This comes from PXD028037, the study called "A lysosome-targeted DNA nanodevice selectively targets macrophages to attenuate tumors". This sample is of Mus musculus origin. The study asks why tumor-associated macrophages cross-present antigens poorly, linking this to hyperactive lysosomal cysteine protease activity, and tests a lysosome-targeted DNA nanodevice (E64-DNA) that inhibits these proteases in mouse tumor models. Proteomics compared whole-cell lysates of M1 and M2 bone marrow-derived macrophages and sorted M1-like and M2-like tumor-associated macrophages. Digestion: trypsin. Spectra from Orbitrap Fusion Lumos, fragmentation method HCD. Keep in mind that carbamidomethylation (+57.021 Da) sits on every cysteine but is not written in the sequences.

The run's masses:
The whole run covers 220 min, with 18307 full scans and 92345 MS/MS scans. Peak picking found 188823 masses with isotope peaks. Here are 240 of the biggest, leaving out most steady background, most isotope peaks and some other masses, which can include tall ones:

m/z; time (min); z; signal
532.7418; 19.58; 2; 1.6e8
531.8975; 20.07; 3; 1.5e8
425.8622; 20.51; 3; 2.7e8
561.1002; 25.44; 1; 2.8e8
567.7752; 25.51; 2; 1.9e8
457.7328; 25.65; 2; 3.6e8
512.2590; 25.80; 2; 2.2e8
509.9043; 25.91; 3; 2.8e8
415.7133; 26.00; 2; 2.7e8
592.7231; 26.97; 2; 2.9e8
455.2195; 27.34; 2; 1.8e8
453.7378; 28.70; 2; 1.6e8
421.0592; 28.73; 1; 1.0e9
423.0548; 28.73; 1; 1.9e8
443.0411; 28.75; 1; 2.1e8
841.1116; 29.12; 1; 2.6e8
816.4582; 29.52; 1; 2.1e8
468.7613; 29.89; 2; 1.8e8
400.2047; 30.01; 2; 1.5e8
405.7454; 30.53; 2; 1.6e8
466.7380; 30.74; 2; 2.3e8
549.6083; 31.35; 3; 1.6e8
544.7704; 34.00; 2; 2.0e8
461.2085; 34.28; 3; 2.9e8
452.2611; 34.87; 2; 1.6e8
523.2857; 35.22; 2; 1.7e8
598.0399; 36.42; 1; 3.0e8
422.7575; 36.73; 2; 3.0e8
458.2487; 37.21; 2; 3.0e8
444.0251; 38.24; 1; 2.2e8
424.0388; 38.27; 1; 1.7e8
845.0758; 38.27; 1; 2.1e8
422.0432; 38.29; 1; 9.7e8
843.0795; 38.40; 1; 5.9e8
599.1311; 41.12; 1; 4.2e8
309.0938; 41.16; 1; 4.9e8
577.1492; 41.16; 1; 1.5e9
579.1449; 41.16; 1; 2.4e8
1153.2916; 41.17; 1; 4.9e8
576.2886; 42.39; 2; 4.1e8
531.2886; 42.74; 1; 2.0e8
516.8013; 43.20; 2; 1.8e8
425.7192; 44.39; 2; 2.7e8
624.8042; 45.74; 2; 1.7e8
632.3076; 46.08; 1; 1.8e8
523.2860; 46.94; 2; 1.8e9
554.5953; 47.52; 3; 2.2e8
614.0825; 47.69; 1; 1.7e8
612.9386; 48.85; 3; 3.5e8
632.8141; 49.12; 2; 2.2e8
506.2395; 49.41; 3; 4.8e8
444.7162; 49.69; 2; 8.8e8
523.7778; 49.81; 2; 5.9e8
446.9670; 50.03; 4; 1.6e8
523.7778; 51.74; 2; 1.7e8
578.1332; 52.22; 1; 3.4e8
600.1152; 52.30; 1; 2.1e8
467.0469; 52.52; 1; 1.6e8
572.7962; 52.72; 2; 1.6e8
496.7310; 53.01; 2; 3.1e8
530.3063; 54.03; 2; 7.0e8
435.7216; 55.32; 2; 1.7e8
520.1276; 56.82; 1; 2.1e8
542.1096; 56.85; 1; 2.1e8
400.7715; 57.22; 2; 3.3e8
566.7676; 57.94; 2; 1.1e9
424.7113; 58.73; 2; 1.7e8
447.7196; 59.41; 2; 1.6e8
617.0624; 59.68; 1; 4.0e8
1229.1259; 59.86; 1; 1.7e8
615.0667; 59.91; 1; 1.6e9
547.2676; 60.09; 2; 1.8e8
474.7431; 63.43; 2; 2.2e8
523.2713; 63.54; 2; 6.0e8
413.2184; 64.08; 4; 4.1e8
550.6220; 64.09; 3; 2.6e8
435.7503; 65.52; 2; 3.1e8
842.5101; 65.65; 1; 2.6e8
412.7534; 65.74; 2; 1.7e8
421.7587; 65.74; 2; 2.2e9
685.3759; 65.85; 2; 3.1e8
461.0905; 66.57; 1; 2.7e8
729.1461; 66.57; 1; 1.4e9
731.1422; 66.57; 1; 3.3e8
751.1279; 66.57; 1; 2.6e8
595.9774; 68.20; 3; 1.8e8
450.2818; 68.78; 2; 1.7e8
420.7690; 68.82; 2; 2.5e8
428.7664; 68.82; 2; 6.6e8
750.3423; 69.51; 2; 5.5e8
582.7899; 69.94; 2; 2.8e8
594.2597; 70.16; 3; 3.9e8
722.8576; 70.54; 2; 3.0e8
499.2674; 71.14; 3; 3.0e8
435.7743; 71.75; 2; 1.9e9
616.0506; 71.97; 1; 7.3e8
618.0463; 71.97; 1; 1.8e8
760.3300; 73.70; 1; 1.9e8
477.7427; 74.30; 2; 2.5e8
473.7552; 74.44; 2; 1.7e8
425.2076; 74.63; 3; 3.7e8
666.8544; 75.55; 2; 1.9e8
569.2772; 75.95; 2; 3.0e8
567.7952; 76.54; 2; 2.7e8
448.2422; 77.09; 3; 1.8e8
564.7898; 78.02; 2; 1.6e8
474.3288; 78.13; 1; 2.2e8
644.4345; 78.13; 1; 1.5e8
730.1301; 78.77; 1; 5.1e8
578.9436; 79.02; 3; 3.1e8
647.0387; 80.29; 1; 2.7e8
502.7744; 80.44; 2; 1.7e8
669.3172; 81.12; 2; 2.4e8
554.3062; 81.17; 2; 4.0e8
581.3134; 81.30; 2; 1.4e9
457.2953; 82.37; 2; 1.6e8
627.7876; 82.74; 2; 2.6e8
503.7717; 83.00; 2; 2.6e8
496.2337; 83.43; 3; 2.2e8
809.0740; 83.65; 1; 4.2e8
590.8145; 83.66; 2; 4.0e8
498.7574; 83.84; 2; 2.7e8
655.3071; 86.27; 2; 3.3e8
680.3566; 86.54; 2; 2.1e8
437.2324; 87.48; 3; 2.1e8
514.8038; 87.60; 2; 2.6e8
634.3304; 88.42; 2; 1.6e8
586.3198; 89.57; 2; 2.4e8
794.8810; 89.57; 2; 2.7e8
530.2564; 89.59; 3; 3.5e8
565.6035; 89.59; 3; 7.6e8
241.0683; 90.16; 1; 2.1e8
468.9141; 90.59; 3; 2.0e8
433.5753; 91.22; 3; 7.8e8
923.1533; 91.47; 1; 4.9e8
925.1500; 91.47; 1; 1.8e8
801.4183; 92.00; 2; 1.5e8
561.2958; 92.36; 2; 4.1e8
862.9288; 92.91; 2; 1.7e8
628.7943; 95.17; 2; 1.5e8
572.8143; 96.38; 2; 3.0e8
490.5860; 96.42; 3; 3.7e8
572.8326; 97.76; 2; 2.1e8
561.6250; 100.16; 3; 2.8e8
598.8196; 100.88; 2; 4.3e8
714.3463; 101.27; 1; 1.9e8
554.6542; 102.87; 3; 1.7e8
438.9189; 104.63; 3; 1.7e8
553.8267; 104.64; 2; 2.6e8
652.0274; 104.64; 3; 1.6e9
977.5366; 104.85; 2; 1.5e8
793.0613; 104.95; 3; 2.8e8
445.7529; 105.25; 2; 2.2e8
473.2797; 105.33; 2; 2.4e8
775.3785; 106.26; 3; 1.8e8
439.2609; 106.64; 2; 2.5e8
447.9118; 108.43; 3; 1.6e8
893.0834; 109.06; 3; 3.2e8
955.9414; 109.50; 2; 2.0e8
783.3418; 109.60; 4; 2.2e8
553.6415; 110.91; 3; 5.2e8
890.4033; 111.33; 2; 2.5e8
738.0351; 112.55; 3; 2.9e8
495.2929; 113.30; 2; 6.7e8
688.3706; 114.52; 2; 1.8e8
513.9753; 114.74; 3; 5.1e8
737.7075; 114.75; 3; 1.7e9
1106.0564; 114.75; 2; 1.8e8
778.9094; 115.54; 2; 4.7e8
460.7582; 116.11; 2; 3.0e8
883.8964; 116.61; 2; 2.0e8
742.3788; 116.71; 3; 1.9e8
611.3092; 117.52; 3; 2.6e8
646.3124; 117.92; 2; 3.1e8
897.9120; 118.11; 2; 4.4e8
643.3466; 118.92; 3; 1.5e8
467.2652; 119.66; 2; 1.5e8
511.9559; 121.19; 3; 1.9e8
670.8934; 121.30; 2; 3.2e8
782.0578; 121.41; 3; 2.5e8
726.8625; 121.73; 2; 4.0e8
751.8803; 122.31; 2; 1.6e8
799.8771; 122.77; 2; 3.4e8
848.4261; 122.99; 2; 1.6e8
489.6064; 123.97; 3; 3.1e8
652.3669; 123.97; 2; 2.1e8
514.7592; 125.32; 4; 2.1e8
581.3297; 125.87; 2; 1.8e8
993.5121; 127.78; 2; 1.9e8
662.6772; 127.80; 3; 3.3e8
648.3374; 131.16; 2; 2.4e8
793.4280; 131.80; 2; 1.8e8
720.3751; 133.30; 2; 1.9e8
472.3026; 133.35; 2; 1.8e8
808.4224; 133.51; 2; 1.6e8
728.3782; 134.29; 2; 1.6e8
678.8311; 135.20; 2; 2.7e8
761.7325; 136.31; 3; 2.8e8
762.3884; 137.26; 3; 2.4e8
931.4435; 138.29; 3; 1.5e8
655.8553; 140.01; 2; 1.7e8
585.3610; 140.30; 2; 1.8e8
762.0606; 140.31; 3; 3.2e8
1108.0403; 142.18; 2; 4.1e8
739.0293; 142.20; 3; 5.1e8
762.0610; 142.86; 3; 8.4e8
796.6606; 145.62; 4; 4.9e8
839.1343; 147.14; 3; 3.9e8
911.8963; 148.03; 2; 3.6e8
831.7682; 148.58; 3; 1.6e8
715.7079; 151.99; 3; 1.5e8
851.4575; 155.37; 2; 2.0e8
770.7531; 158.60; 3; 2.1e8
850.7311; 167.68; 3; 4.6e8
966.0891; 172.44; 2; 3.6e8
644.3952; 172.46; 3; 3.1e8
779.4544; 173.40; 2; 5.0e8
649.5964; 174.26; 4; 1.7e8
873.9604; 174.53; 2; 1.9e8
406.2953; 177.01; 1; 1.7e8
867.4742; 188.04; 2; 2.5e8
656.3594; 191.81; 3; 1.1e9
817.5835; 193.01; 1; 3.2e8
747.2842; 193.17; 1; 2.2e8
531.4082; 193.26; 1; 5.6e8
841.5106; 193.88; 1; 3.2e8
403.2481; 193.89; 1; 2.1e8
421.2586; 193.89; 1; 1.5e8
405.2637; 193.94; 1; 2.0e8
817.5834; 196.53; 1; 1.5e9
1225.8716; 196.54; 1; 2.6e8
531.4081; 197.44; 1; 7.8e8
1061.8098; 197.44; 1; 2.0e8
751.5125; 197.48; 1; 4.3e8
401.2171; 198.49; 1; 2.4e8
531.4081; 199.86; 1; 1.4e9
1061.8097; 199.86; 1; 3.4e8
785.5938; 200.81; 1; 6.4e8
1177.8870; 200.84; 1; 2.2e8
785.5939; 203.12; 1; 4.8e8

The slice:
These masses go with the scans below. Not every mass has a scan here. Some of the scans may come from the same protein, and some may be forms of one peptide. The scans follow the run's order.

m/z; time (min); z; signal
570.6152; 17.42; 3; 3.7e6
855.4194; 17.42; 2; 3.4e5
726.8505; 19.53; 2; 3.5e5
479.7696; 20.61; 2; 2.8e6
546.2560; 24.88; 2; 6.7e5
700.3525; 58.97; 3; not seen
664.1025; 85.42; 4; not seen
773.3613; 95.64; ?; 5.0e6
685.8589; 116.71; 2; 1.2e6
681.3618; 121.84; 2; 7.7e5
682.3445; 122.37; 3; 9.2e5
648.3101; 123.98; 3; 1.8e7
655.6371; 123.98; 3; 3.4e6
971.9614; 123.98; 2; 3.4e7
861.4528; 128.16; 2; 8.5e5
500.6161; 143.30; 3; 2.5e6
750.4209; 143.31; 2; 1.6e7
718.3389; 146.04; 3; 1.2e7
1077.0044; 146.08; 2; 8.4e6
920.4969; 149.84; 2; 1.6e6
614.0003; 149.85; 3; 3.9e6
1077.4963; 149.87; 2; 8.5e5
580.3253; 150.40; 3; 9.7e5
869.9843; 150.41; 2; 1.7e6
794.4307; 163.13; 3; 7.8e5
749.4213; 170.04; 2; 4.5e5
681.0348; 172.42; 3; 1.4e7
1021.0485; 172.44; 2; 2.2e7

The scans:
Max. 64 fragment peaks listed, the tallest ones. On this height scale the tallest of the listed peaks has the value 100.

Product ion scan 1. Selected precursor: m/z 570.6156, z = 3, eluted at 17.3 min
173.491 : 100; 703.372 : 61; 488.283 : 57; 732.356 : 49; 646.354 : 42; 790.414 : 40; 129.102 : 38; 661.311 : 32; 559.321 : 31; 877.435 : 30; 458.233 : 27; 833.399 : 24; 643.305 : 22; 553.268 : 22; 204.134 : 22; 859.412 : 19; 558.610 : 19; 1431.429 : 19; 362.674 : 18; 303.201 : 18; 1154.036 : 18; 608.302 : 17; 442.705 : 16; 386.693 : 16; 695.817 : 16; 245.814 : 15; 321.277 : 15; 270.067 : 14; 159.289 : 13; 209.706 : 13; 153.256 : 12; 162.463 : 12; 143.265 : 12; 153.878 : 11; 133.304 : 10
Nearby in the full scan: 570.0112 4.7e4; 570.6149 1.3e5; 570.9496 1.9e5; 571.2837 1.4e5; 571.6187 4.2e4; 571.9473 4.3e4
Plausible peptides: {"KEGTGSTATSSGSAGGAVGK": 0.99}
Peaks accounted for: 703.372 y9; 488.283 y6; 732.356 b8; 646.354 y8; 790.414 y10; 129.102 y1-H2O; 661.311 b7; 559.321 y7; 877.435 y11; 833.399 b9; 643.305 b7-H2O; 204.134 y2; 859.412 y11-H2O; 303.201 y3; 695.817 b17-NH3 2+

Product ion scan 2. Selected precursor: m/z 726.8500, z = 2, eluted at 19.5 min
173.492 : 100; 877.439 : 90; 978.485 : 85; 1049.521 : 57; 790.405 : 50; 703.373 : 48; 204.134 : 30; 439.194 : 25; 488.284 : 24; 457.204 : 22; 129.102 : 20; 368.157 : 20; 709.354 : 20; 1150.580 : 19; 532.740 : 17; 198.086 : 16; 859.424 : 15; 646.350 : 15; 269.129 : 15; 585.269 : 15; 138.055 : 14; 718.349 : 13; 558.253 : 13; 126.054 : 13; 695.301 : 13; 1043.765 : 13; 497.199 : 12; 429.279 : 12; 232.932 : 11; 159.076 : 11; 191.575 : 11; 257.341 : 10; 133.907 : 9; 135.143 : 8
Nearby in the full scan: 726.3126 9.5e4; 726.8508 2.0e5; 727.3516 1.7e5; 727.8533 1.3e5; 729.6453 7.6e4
Relative to scan 1, this peptide measures about 257.14 Da lighter. Recurring here: that scan's y2, y6, y8, y9, y10 and y11.
Plausible peptides: {"GTGSTATSSGSAGGAVGK": 0.99}
Peaks accounted for: 877.439 y11; 978.485 y12; 1049.521 y13; 790.405 y10; 703.373 y9; 204.134 y2; 488.284 y6; 457.204 b6-H2O; 129.102 y1-H2O; 1150.580 y14; 198.086 b3-H2O; 859.424 y11-H2O; 646.350 y8; 558.253 b7-H2O; 159.076 b2

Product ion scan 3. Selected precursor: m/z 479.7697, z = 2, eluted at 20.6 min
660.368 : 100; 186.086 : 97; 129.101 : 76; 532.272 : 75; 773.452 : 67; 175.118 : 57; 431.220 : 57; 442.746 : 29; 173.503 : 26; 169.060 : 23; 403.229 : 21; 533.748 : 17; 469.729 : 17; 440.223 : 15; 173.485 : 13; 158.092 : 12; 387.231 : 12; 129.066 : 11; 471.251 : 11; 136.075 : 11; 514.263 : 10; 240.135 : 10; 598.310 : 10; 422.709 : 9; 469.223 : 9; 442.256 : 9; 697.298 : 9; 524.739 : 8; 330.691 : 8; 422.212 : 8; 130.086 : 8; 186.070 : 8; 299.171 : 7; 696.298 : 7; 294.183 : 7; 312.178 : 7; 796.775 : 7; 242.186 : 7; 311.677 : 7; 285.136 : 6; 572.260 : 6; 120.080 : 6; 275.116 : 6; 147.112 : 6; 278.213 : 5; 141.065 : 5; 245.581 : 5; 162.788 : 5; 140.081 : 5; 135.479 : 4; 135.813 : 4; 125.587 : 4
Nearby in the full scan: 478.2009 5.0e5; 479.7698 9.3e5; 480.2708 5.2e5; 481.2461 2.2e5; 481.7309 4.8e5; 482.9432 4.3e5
Plausible peptides: {"GQIKEVER": 0.98}
Peaks accounted for: 660.368 y5; 186.086 b2; 532.272 y4; 773.452 y6; 175.118 y1; 442.746 y7-NH3 2+; 169.060 b2-NH3; 403.229 y3; 158.092 a2; 387.231 y6 2+; 471.251 prec-NH3 2+; 514.263 y4-H2O; 442.256 y7-H2O 2+; 330.691 y5 2+; 299.171 b3; 242.186 internal IK

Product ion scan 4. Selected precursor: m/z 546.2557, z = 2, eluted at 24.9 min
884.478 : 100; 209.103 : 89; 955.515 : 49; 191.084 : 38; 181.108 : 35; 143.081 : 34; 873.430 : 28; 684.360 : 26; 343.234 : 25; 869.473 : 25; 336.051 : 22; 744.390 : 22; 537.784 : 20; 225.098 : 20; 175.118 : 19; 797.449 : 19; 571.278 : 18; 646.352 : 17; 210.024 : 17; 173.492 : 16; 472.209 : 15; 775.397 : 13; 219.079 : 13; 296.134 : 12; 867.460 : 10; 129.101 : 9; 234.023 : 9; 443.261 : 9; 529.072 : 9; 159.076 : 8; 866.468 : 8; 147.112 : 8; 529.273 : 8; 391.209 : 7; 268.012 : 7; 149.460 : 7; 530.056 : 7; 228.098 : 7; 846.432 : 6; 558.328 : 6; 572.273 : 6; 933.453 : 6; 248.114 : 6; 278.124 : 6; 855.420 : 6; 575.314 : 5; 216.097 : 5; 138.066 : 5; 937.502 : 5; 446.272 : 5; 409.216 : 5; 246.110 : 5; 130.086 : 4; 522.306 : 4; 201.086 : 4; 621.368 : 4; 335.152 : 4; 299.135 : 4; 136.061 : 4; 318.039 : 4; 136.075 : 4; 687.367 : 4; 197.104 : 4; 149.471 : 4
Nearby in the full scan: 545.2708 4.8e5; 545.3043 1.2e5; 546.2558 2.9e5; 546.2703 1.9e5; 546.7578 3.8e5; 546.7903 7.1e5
Plausible peptides: {"SMEGESQPVK": 0.99}
Peaks accounted for: 191.084 a2; 873.430 y8; 343.234 y3; 744.390 y7; 219.079 b2; 129.101 y1-H2O; 147.112 y1; 558.328 y5; 855.420 y8-H2O; 130.086 y1-NH3; 687.367 y6

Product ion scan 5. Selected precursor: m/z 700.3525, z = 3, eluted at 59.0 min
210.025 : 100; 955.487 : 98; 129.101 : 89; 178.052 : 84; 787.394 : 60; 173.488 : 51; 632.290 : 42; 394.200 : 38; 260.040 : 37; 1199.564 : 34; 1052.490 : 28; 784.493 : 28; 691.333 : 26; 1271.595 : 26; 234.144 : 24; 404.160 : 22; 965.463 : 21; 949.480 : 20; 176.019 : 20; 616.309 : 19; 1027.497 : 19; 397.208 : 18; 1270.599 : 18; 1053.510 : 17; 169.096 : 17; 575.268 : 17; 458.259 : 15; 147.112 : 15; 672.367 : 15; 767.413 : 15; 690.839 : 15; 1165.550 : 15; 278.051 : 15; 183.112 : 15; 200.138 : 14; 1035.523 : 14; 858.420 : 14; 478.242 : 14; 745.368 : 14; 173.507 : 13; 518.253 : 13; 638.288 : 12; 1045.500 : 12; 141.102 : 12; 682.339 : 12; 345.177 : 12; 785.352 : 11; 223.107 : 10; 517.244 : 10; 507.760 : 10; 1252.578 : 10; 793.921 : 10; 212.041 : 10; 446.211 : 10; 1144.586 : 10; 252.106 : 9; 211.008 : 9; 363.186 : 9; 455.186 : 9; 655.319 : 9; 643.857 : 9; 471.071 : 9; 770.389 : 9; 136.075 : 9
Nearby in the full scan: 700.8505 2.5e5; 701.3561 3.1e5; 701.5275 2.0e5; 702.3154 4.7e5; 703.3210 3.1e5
Plausible peptides: {"VKDMAAPGTSSVPAPTAGNAEK": 0.90}
Peaks accounted for: 955.487 y10; 129.101 y1-H2O; 787.394 y8; 394.200 y8 2+; 616.309 b6; 1027.497 b11-H2O; 147.112 y1; 858.420 y9; 478.242 y10 2+; 518.253 y5; 1045.500 b11; 1144.586 b12; 770.389 b8
Another precursor seems to contribute: KAFSGYLGPDESK [z=2] - 200.138 b2; 234.144 y2; 363.186 y3; 575.268 y5; 632.290 y6; 745.368 y7; 767.413 b7; 1052.490 y10; 1165.550 b11; 1252.578 b12; 1270.599 y12

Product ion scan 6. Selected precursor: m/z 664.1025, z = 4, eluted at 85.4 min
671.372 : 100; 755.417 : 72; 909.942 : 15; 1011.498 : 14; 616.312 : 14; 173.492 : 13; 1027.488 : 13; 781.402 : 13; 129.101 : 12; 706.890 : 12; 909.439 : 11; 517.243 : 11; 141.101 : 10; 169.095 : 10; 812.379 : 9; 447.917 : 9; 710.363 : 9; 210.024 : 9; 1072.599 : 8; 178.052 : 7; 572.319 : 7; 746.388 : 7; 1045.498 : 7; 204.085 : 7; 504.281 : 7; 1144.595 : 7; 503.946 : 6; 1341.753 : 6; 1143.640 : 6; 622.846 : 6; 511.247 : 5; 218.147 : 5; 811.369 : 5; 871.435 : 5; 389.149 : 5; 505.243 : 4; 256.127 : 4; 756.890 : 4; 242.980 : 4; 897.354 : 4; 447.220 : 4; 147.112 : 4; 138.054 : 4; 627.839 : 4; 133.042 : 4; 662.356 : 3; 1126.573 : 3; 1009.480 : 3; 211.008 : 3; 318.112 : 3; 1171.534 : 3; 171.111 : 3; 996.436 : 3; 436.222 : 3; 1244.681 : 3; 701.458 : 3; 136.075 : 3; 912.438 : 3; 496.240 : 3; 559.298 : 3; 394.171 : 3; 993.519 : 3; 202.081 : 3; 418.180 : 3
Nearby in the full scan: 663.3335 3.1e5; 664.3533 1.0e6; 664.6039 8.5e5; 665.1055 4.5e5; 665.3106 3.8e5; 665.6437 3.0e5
Against scan 5, the neutral mass is about 554.35 Da heavier. The peaks in common include scan 5's b6, b11 and y1. Shifted by that mass, divided by the ion's charge: that scan's y5 to 1072.599 (y10 here), y8 to 1341.753 (y13 here), y8 2+ to 671.372 (y13 2+ here), y10 2+ to 755.417 (y15 2+ here).
Plausible peptides: {"VKDMAAPGTSSVPAPTAGNAEKLEIAK": 0.99}
Peaks accounted for: 671.372 y13 2+; 755.417 y15 2+; 616.312 b6; 1027.488 b11-H2O; 129.101 y1-H2O; 706.890 y14 2+; 141.101 internal AP-CO; 169.095 internal AP; 447.917 y13 3+; 1072.599 y10; 572.319 y11 2+; 1045.498 b11; 504.281 y15 3+ isotope; 503.946 y15 3+; 1341.753 y13; 1143.640 y11; 622.846 y12 2+; 218.147 y2; 871.435 b9; 389.149 internal DMAA; 256.127 internal PGT; 147.112 y1; 662.356 y13-H2O 2+; 1126.573 b12-H2O; 318.112 internal DMA; 436.222 b9 2+; 1244.681 y12; 701.458 y6; 912.438 b20 2+

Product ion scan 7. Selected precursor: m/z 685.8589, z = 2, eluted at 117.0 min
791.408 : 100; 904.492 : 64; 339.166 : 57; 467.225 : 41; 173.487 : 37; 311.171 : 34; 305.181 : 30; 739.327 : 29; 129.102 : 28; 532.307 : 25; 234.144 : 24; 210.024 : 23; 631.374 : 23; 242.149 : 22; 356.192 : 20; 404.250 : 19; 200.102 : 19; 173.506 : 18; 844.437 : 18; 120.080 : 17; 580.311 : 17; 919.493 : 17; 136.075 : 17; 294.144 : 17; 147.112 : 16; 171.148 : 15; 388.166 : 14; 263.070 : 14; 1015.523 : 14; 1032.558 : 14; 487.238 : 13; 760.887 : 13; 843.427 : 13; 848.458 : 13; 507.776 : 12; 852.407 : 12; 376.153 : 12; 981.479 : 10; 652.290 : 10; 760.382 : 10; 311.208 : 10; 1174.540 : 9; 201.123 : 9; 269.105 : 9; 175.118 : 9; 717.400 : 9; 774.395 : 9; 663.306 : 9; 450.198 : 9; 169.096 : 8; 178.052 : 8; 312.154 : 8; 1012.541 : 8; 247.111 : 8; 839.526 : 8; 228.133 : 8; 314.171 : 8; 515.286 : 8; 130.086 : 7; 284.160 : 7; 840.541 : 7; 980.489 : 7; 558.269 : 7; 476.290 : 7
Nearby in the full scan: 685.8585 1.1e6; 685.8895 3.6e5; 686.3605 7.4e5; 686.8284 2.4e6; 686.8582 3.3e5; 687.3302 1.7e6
Plausible peptides: {"[Gln->pyro-Glu]-QNLQICVQVASK": 0.99}
Peaks accounted for: 791.408 y7; 904.492 y8; 339.166 b3; 467.225 b4; 311.171 a3; 305.181 y3; 129.102 y1-H2O; 532.307 y5; 234.144 y2; 631.374 y6; 242.149 internal LQ; 356.192 internal NLQ; 404.250 y4; 580.311 b5; 147.112 y1; 388.166 internal CVQ; 1015.523 y9-NH3; 1032.558 y9; 507.776 y9-H2O 2+; 450.198 b4-NH3; 228.133 internal NL; 515.286 y5-NH3; 130.086 y1-NH3

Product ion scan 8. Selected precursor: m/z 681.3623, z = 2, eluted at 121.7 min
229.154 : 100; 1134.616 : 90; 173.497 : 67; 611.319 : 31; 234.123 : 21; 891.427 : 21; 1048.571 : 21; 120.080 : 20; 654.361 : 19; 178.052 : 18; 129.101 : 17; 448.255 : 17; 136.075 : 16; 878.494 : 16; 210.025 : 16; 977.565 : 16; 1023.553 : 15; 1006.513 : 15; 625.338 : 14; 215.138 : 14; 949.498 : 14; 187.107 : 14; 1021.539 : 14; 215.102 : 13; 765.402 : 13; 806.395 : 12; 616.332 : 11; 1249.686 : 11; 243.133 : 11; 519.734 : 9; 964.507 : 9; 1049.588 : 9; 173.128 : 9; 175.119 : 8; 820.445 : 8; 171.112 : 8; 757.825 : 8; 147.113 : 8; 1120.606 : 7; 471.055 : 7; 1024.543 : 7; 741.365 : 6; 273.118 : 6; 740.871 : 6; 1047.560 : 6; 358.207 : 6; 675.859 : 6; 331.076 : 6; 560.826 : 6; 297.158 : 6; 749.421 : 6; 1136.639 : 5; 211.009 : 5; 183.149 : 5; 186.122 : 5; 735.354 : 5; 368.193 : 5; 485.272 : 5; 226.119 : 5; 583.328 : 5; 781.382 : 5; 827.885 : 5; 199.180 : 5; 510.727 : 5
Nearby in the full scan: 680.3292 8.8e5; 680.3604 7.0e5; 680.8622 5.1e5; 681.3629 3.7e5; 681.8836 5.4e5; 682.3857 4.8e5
Plausible peptides: {"ELISLALSADDSK": 0.90}
Peaks accounted for: 129.101 y1-H2O; 1006.513 y10; 215.138 a2; 806.395 y8; 243.133 b2; 147.113 y1; 735.354 y7

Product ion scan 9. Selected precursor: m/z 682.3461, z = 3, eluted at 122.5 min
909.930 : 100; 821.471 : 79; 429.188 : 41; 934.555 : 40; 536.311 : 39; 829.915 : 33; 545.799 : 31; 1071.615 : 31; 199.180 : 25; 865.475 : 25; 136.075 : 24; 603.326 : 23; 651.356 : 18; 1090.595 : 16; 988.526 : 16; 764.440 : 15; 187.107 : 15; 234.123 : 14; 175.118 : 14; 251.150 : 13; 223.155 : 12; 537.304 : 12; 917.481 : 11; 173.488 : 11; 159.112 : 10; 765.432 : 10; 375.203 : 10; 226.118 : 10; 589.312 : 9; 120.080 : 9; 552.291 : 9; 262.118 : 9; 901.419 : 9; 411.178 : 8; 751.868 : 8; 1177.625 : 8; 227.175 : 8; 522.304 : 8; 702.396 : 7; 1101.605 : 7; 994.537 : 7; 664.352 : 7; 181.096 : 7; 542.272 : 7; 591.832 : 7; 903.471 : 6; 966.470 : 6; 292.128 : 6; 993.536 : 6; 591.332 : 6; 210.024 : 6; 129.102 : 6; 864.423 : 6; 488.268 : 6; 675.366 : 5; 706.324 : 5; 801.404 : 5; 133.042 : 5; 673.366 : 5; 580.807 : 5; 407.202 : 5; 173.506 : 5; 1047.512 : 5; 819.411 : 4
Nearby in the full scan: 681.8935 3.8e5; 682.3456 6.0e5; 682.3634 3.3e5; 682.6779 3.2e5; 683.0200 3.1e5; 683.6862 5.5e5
Plausible peptides: {"LICGVSRPDEVLECIER": 0.99}
Peaks accounted for: 909.930 y15 2+; 829.915 y14 2+; 199.180 a2; 865.475 b8-H2O; 175.118 y1; 901.419 y15-NH3 2+; 751.868 y12 2+; 227.175 b2; 966.470 y16 2+; 706.324 y5; 801.404 y13 2+; 133.042 C(cam) immonium; 1047.512 y8; 819.411 y6
Another precursor seems to contribute: NFLASQVPFPSR [z=2] - 262.118 b2; 375.203 b3; 603.326 y5; 702.396 y6; 917.481 y8; 988.526 y9; 1101.605 y10

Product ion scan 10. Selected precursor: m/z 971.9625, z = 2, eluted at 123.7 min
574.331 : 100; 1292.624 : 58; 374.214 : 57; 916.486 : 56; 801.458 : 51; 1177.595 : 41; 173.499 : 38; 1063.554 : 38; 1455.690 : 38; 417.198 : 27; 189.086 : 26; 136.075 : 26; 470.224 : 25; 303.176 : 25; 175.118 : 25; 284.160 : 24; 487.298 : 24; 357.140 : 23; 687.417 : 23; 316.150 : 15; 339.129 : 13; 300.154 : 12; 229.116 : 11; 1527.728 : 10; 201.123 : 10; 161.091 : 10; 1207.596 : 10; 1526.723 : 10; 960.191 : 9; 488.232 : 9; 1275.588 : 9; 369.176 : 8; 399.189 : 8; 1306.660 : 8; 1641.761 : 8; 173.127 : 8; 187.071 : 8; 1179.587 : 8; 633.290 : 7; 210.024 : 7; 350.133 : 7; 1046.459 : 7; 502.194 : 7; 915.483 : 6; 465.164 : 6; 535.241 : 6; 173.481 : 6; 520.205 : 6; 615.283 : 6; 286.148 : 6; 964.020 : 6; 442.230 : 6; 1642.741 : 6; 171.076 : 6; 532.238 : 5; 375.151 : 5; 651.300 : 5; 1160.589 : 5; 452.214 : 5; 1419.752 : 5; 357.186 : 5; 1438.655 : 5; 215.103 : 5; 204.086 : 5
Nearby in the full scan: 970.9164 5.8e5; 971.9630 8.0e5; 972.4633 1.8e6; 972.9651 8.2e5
Plausible peptides: {"TSIDAYDNFDNISLAQR": 0.99}
Peaks accounted for: 574.331 y5; 1292.624 y11; 374.214 y3; 916.486 y8; 801.458 y7; 1177.595 y10; 1063.554 y9; 1455.690 y12; 417.198 b4; 189.086 b2; 136.075 Y immonium; 470.224 b5-H2O; 303.176 y2; 175.118 y1; 284.160 b3-H2O; 487.298 y4; 687.417 y6; 316.150 internal SID; 300.154 internal IDA; 229.116 internal ID; 1527.728 y13 isotope; 201.123 internal SI; 161.091 a2; 1526.723 y13; 488.232 b5; 1275.588 y11-NH3; 399.189 b4-H2O; 1641.761 y14; 173.127 internal SI-CO; 187.071 internal DA; 633.290 b6-H2O; 350.133 internal DAY; 465.164 internal DAYD; 286.148 y2-NH3; 171.076 b2-H2O; 651.300 b6; 357.186 y3-NH3; 1438.655 y12-NH3

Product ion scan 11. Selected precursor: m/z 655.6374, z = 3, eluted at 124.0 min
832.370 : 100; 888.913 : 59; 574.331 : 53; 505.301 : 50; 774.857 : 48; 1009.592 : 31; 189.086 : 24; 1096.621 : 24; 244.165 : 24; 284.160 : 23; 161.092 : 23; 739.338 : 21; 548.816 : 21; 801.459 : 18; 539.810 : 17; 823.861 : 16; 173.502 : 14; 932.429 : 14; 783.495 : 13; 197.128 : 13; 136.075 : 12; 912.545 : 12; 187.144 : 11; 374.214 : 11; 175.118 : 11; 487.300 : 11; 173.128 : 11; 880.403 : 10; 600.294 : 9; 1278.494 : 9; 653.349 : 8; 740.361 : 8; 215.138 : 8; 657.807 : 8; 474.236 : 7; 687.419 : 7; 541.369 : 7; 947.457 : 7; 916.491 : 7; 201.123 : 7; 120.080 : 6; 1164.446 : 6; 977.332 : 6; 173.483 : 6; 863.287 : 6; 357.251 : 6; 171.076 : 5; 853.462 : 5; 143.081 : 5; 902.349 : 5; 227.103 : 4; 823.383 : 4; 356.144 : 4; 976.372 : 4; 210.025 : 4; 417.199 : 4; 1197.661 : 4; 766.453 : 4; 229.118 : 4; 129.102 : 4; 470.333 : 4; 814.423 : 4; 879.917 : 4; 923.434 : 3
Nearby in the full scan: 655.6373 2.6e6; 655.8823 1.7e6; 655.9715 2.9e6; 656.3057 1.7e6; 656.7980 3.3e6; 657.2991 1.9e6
Against scan 10, the neutral mass is about 21.98 Da heavier. Shared peaks include scan 10's b4, y1, y3, y4, y5, y6, y7 and y8.
Plausible peptides: {"TSIDAYDNFDNISLAQR with a sodium ion in place of a proton (+21.982 Da) (unlocalised)": 0.90}
Peaks accounted for: 832.370 y14 2+; 888.913 y15 2+; 574.331 y5; 774.857 y13 2+; 189.086 b2; 284.160 b3-H2O; 161.092 a2; 739.338 y12 2+; 801.459 y7; 823.861 y14-NH3 2+; 932.429 y16 2+; 136.075 Y immonium; 374.214 y3; 175.118 y1; 487.300 y4; 173.128 internal SI-CO; 880.403 y15-NH3 2+; 1278.494 b11; 657.807 y11 2+; 687.419 y6; 916.491 y8; 201.123 internal SI; 120.080 F immonium; 1164.446 b10; 171.076 b2-H2O; 902.349 b8; 417.199 b4; 229.118 internal ID

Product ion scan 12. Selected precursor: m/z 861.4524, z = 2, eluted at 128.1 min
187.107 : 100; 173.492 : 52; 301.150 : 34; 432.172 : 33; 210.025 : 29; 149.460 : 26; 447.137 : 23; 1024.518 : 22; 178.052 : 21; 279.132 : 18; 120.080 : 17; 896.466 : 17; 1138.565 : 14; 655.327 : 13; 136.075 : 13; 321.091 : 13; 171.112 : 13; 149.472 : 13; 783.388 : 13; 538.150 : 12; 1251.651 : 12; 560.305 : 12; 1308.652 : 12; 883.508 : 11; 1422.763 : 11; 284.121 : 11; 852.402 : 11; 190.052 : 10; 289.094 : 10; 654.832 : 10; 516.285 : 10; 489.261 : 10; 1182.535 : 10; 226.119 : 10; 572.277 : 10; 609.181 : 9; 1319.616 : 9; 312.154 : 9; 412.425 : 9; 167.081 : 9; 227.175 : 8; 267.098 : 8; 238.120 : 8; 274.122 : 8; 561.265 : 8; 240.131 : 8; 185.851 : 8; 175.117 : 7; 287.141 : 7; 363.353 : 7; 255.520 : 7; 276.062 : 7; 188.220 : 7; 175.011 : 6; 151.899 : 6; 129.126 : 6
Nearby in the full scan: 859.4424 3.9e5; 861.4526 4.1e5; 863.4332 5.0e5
Plausible peptides: {"FQEHLQLQNLGINPA": 0.99}
Peaks accounted for: 187.107 y2; 301.150 y3; 1024.518 b8; 120.080 F immonium; 896.466 b7; 1138.565 b9; 655.327 b5; 783.388 b6; 1251.651 b10; 1308.652 b11; 284.121 y3-NH3; 654.832 b11 2+; 561.265 b9-NH3 2+

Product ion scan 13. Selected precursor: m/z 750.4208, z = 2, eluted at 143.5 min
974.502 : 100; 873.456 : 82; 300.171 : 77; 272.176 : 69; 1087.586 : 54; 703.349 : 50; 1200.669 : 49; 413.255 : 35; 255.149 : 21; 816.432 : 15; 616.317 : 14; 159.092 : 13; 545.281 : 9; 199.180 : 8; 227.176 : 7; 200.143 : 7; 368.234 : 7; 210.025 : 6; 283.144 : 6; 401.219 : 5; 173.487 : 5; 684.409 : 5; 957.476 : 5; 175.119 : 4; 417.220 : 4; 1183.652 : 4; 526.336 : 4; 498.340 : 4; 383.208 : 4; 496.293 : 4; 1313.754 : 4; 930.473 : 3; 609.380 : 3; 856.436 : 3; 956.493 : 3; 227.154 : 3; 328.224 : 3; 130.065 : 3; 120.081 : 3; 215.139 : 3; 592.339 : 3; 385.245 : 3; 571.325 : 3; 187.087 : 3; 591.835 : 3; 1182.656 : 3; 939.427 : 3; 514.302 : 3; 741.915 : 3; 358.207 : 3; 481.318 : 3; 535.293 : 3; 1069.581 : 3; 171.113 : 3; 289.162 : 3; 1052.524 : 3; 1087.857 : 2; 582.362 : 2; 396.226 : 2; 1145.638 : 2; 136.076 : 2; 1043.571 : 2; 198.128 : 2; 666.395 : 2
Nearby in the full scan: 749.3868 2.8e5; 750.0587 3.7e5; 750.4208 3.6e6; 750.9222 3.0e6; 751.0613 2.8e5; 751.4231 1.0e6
Plausible peptides: {"WLLLTGISAQQNR": 0.99}
Peaks accounted for: 974.502 y9; 873.456 y8; 300.171 b2; 272.176 a2; 1087.586 y10; 703.349 y6; 1200.669 y11; 413.255 b3; 816.432 y7; 616.317 y5; 159.092 W immonium; 545.281 y4; 199.180 internal LL-CO; 227.176 internal LL; 684.409 b6; 957.476 y9-NH3; 175.119 y1; 417.220 y3; 1183.652 y11-NH3; 526.336 b4; 1313.754 y12; 609.380 b5-H2O; 956.493 y9-H2O; 328.224 internal LLT; 215.139 internal LT; 592.339 y11-H2O 2+ isotope; 385.245 internal LLTG; 591.835 y11-H2O 2+; 1182.656 y11-H2O; 535.293 y10-H2O 2+; 1069.581 y10-H2O; 171.113 internal GI; 289.162 y2; 666.395 b6-H2O

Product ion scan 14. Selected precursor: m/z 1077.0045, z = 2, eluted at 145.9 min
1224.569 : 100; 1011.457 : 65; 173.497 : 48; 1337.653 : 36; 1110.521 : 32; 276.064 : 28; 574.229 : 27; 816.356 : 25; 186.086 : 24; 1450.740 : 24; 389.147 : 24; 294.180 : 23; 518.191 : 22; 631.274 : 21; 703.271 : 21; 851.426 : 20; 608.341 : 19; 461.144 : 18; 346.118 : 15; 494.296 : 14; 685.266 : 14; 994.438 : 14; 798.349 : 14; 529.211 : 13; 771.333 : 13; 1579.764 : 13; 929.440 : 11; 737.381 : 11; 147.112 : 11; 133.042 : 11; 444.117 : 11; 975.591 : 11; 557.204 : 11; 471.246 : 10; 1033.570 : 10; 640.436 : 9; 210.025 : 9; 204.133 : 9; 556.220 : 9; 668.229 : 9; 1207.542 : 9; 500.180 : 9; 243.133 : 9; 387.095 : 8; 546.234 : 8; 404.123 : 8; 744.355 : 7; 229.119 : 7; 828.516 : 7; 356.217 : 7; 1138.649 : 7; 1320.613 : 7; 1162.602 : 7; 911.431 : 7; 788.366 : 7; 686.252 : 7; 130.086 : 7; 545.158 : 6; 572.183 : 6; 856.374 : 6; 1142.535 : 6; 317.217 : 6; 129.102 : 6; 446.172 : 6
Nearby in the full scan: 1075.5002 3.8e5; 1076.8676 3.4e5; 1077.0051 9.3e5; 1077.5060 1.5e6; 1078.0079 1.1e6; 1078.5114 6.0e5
Plausible peptides: {"GQCDLELINVCNENSLFK": 0.99}
Peaks accounted for: 1224.569 y10; 1011.457 y8; 1337.653 y11; 1110.521 y9; 276.064 internal CD; 574.229 b5; 816.356 b7; 186.086 b2; 1450.740 y12; 389.147 internal CDL; 294.180 y2; 518.191 internal CDLE; 703.271 b6; 851.426 y7; 608.341 y5; 461.144 b4; 346.118 b3; 494.296 y4; 685.266 b6-H2O; 994.438 y8-NH3; 798.349 b7-H2O; 1579.764 y13; 929.440 b8; 737.381 y6; 147.112 y1; 133.042 C(cam) immonium; 444.117 b4-NH3; 557.204 b5-NH3; 471.246 internal DLEL; 556.220 b5-H2O; 1207.542 y10-NH3; 243.133 internal LE; 546.234 a5; 404.123 internal QCD; 229.119 internal DL; 356.217 internal LEL; 1320.613 y11-NH3; 911.431 b8-H2O; 686.252 b6-NH3; 130.086 y1-NH3; 129.102 y1-H2O

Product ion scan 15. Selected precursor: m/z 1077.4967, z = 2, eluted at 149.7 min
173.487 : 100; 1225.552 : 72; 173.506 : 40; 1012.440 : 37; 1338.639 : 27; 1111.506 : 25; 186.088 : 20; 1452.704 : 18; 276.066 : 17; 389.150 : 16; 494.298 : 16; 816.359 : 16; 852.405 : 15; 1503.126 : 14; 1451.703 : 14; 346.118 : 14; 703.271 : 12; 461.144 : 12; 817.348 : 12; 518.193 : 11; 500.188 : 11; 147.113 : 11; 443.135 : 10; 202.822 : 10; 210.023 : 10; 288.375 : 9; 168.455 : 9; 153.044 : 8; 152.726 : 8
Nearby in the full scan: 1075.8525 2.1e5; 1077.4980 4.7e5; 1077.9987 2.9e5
Relative to scan 14, this peptide measures about 0.98 Da heavier. Recurring here: scan 14's b2, b3, b4, b6, b7, y1 and y4. Shifted by that mass: that scan's y7 to 852.405, y8 to 1012.440, y9 to 1111.506, y10 to 1225.552, y11 to 1338.639.
Plausible peptides: {"GQCDLELINVCNEN[Deamidated]SLFK": 0.70, "GQCDLELINVCN[Deamidated]ENSLFK": 0.30}
Peaks accounted for (top candidate): 1225.552 y10; 1012.440 y8; 1338.639 y11; 1111.506 y9; 186.088 b2; 1452.704 y12 isotope; 276.066 internal CD; 389.150 internal CDL; 494.298 y4; 816.359 b7; 852.405 y7; 1451.703 y12; 346.118 b3; 703.271 b6; 461.144 b4; 518.193 internal CDLE; 147.113 y1; 443.135 b4-H2O

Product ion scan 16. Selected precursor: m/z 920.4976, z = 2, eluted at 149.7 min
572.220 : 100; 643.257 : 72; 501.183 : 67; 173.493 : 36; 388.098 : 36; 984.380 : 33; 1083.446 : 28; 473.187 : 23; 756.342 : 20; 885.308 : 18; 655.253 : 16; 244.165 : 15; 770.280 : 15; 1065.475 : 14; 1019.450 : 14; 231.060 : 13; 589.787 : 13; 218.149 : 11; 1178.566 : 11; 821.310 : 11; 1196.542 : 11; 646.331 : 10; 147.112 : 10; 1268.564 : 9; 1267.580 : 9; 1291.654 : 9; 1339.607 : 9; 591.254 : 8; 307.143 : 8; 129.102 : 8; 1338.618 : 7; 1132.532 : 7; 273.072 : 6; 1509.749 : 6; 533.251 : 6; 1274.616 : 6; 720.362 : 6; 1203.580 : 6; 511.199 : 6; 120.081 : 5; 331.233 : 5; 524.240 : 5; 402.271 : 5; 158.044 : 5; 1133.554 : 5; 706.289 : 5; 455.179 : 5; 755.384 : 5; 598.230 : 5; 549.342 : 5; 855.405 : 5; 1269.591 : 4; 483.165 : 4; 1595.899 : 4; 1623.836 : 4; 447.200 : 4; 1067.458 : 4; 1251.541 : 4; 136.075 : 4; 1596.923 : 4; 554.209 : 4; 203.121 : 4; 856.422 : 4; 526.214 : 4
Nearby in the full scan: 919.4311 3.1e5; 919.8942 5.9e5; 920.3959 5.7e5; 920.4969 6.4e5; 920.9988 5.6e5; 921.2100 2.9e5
Plausible peptides: {"ARESYVETELIFALAK": 0.90}
Peaks accounted for: 1065.475 b9; 589.787 b10 2+; 218.149 y2; 1178.566 b10; 646.331 b11 2+; 147.112 y1; 1291.654 b11; 129.102 y1-H2O; 1509.749 b13; 533.251 b9 2+; 1274.616 b11-NH3; 120.081 F immonium; 331.233 y3; 524.240 b9-H2O 2+; 402.271 y4; 755.384 b13 2+; 549.342 y5; 136.075 Y immonium

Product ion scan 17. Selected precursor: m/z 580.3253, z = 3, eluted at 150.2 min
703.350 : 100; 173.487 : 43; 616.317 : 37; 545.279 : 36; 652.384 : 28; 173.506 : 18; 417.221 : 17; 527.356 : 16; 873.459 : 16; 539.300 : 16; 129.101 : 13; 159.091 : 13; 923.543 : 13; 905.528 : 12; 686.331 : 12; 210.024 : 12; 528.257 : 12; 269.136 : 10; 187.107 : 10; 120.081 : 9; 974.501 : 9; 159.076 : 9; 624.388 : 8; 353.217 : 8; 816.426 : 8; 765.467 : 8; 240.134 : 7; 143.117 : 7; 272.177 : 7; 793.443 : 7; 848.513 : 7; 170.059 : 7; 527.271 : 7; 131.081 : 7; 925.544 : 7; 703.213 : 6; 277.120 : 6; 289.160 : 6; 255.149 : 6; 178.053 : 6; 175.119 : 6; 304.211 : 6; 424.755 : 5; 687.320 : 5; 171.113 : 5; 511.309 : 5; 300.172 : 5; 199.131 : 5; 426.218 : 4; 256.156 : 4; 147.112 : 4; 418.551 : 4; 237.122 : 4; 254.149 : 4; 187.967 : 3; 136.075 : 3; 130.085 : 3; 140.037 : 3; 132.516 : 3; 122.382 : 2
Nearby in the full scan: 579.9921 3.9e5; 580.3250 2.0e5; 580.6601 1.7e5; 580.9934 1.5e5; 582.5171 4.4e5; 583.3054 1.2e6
Against scan 13, this peptide measures about 239.13 Da heavier. The peaks in common include scan 13's y2, y3, y4, y5, y6, y7, y8 and y9. Shifted by that mass: scan 13's b2 to 539.300 (b4 here), b3 to 652.384 (b5 here), b4 to 765.467 (b6 here), b6 to 923.543 (b8 here).
Plausible peptides: {"[Gln->pyro-Glu]-QKWLLLTGISAQQNR": 0.99}
Peaks accounted for: 703.350 y6; 616.317 y5; 545.279 y4; 652.384 b5; 417.221 y3; 873.459 y8; 539.300 b4; 159.091 W immonium; 923.543 b8; 905.528 b8-H2O; 686.331 y6-NH3; 528.257 y4-NH3; 974.501 y9; 159.076 internal TG; 624.388 a5; 816.426 y7; 765.467 b6; 240.134 b2; 143.117 internal GI-CO; 272.177 internal WL-CO; 848.513 b7-H2O; 527.271 y4-H2O; 131.081 internal TG-CO; 289.160 y2; 175.119 y1; 424.755 b7-H2O 2+; 171.113 internal GI; 300.172 internal WL; 426.218 b3

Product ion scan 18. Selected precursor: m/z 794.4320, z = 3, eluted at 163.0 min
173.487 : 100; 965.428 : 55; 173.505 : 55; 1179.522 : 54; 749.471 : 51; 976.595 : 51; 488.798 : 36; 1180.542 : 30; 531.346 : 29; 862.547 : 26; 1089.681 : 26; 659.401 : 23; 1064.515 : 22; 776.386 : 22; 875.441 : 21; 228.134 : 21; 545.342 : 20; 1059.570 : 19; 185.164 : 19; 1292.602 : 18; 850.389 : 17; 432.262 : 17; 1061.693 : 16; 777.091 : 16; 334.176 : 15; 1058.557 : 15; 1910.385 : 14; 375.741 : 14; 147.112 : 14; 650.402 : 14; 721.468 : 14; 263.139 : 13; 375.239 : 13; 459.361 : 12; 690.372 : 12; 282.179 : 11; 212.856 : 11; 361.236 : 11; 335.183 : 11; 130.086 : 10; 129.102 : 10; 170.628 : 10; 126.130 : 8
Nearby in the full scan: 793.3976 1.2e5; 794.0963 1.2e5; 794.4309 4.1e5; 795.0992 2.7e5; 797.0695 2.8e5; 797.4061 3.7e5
Plausible peptides: {"PSRLPVVIGGLLDVDCSEDVIK": 0.99}
Peaks accounted for: 965.428 y8; 1179.522 y10; 749.471 b7; 976.595 b10; 488.798 b10 2+; 862.547 b8; 1089.681 b11; 659.401 b13 2+; 228.134 internal IGG; 545.342 b11 2+; 1292.602 y11; 850.389 y7; 147.112 y1; 650.402 b6; 375.239 b7 2+; 690.372 y6; 130.086 y1-NH3; 129.102 y1-H2O

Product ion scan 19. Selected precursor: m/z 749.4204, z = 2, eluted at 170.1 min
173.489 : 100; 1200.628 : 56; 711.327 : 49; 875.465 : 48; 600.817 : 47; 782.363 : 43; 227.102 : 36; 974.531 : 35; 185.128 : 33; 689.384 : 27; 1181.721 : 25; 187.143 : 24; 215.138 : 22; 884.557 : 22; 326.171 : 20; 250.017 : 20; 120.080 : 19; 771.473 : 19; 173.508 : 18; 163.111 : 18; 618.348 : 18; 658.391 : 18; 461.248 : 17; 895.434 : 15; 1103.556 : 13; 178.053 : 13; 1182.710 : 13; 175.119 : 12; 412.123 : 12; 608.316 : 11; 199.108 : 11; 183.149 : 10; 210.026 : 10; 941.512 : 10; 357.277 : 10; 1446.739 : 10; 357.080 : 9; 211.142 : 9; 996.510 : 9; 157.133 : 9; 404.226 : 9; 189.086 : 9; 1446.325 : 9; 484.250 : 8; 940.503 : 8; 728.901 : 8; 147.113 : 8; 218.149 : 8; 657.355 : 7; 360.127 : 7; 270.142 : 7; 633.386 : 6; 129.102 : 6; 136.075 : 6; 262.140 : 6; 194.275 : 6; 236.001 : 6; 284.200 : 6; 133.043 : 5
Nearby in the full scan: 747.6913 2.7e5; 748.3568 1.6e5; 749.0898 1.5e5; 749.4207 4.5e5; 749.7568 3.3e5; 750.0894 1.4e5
Plausible peptides: {"LAIPEVWASLAEAK": 0.99}
Peaks accounted for: 1200.628 y11; 875.465 y8; 600.817 y11 2+; 974.531 y9; 185.128 b2; 689.384 y7; 326.171 internal PEV; 618.348 y6; 157.133 a2; 147.113 y1; 218.149 y2; 657.355 y12 2+; 129.102 y1-H2O

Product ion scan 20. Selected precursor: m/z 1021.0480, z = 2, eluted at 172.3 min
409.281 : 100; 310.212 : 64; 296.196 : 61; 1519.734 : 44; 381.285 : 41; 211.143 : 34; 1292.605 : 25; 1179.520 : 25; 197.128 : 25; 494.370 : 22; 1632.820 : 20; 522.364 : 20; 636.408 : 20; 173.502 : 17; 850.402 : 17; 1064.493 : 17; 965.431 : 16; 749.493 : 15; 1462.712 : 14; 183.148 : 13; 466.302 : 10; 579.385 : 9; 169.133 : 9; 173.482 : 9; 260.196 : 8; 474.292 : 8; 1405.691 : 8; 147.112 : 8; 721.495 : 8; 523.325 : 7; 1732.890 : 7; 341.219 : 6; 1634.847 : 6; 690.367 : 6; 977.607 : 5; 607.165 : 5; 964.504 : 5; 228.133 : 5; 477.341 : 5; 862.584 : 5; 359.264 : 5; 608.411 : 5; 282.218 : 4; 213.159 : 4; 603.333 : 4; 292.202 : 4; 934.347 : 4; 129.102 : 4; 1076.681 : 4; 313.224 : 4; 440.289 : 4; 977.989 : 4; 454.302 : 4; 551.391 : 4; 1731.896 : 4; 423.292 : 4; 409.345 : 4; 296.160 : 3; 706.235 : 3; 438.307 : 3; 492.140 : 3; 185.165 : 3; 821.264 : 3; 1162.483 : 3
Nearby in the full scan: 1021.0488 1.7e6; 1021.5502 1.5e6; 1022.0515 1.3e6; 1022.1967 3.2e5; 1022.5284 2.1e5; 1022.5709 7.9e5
Against scan 18, this peptide measures about 340.19 Da lighter. The peaks in common include that scan's y1, y6, y7, y8, y10 and y11. Moved by the same mass: that scan's b6 to 310.212 (b3 here), b7 to 409.281 (b4 here), b8 to 522.364 (b5 here), b10 to 636.408 (b7 here), b11 to 749.493 (b8 here).
Plausible peptides: {"LPVVIGGLLDVDCSEDVIK": 0.99}
Peaks accounted for: 409.281 b4; 310.212 b3; 296.196 internal PVV; 1519.734 y14; 381.285 a4; 211.143 b2; 1292.605 y11; 1179.520 y10; 197.128 internal PV; 494.370 a5; 1632.820 y15; 522.364 b5; 636.408 b7; 850.402 y7; 1064.493 y9; 965.431 y8; 749.493 b8; 1462.712 y13; 183.148 a2; 466.302 internal PVVIG; 579.385 b6; 169.133 internal PV-CO; 260.196 y2; 474.292 y4; 1405.691 y12; 147.112 y1; 721.495 a8; 523.325 internal PVVIGG; 1732.890 y16 isotope; 341.219 internal IGGL; 690.367 y6; 977.607 b10; 964.504 y18 2+; 228.133 internal IGG; 862.584 b9; 359.264 y3; 608.411 a7; 282.218 a3; 213.159 internal VI; 603.333 y5; 292.202 b3-H2O; 129.102 y1-H2O; 1076.681 b11; 551.391 a6; 1731.896 y16; 492.140 internal DCSE; 185.165 internal VI-CO; 1162.483 y10-NH3

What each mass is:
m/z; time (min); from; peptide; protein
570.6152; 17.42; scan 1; KEGTGSTATSSGSAGGAVGK; Eif3h
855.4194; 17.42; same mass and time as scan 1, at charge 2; KEGTGSTATSSGSAGGAVGK; Eif3h
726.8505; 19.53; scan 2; GTGSTATSSGSAGGAVGK; Eif3h
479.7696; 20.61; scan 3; GQIKEVER; Cltc
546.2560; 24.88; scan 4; SMEGESQPVK; Cltc
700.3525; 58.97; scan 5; VKDMAAPGTSSVPAPTAGNAEK; Ddx46
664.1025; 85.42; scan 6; VKDMAAPGTSSVPAPTAGNAEKLEIAK; Ddx46
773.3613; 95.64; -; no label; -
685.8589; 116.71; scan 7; [Gln->pyro-Glu]-QNLQICVQVASK; Cltc
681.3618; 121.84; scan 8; ELISLALSADDSK; Thada
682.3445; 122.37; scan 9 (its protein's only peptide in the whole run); LICGVSRPDEVLECIER; Qtrt2 (rests on one peptide)
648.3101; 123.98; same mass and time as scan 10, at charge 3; TSIDAYDNFDNISLAQR; Cltc
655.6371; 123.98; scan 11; TSIDAYDNFDNISLAQR plus a sodium ion in place of a proton (+21.982 Da), site not determined; Cltc
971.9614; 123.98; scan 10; TSIDAYDNFDNISLAQR; Cltc
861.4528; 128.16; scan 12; FQEHLQLQNLGINPA; Cltc
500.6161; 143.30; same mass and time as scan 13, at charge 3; WLLLTGISAQQNR; Cltc
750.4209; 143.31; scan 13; WLLLTGISAQQNR; Cltc
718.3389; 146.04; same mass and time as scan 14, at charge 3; GQCDLELINVCNENSLFK; Cltc
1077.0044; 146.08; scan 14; GQCDLELINVCNENSLFK; Cltc
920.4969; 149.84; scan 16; ARESYVETELIFALAK; Cltc
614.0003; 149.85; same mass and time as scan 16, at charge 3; ARESYVETELIFALAK; Cltc
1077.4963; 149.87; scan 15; GQCDLELINVCNEN[Deamidated]SLFK (site uncertain); Cltc
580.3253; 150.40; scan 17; [Gln->pyro-Glu]-QKWLLLTGISAQQNR; Cltc
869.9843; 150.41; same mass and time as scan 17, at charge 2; [Gln->pyro-Glu]-QKWLLLTGISAQQNR; Cltc
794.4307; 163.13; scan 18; PSRLPVVIGGLLDVDCSEDVIK; Cltc
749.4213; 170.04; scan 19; LAIPEVWASLAEAK; Thada
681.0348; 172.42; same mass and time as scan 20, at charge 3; LPVVIGGLLDVDCSEDVIK; Cltc
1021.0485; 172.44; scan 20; LPVVIGGLLDVDCSEDVIK; Cltc

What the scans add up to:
- Scans 1 and 2: 2 peptides of Eukaryotic translation initiation factor 3 subunit H (Eif3h, Q91WK2). These scans cover residues 5-24 of its 352 residues.
- Scans 3, 4, 7, 10, 11, 12, 13, 14, 15, 16, 17, 18 and 20: 11 peptides of Clathrin heavy chain 1 (Cltc, Q68FD5). These scans cover residues 9-23, 131-140, 162-176, 677-688, 739-746, 809-830, 924-941, 1164-1179 and 1482-1498 of its 1675 residues.
- Scans 5 and 6: 2 peptides of Probable ATP-dependent RNA helicase DDX46 (Ddx46, Q569Z5). These scans cover residues 827-853 of its 1032 residues.
- Scans 8 and 19: 2 peptides of tRNA (32-2'-O)-methyltransferase regulator THADA (Thada, A8C756). These scans cover residues 1181-1193 and 1514-1527 of its 1938 residues.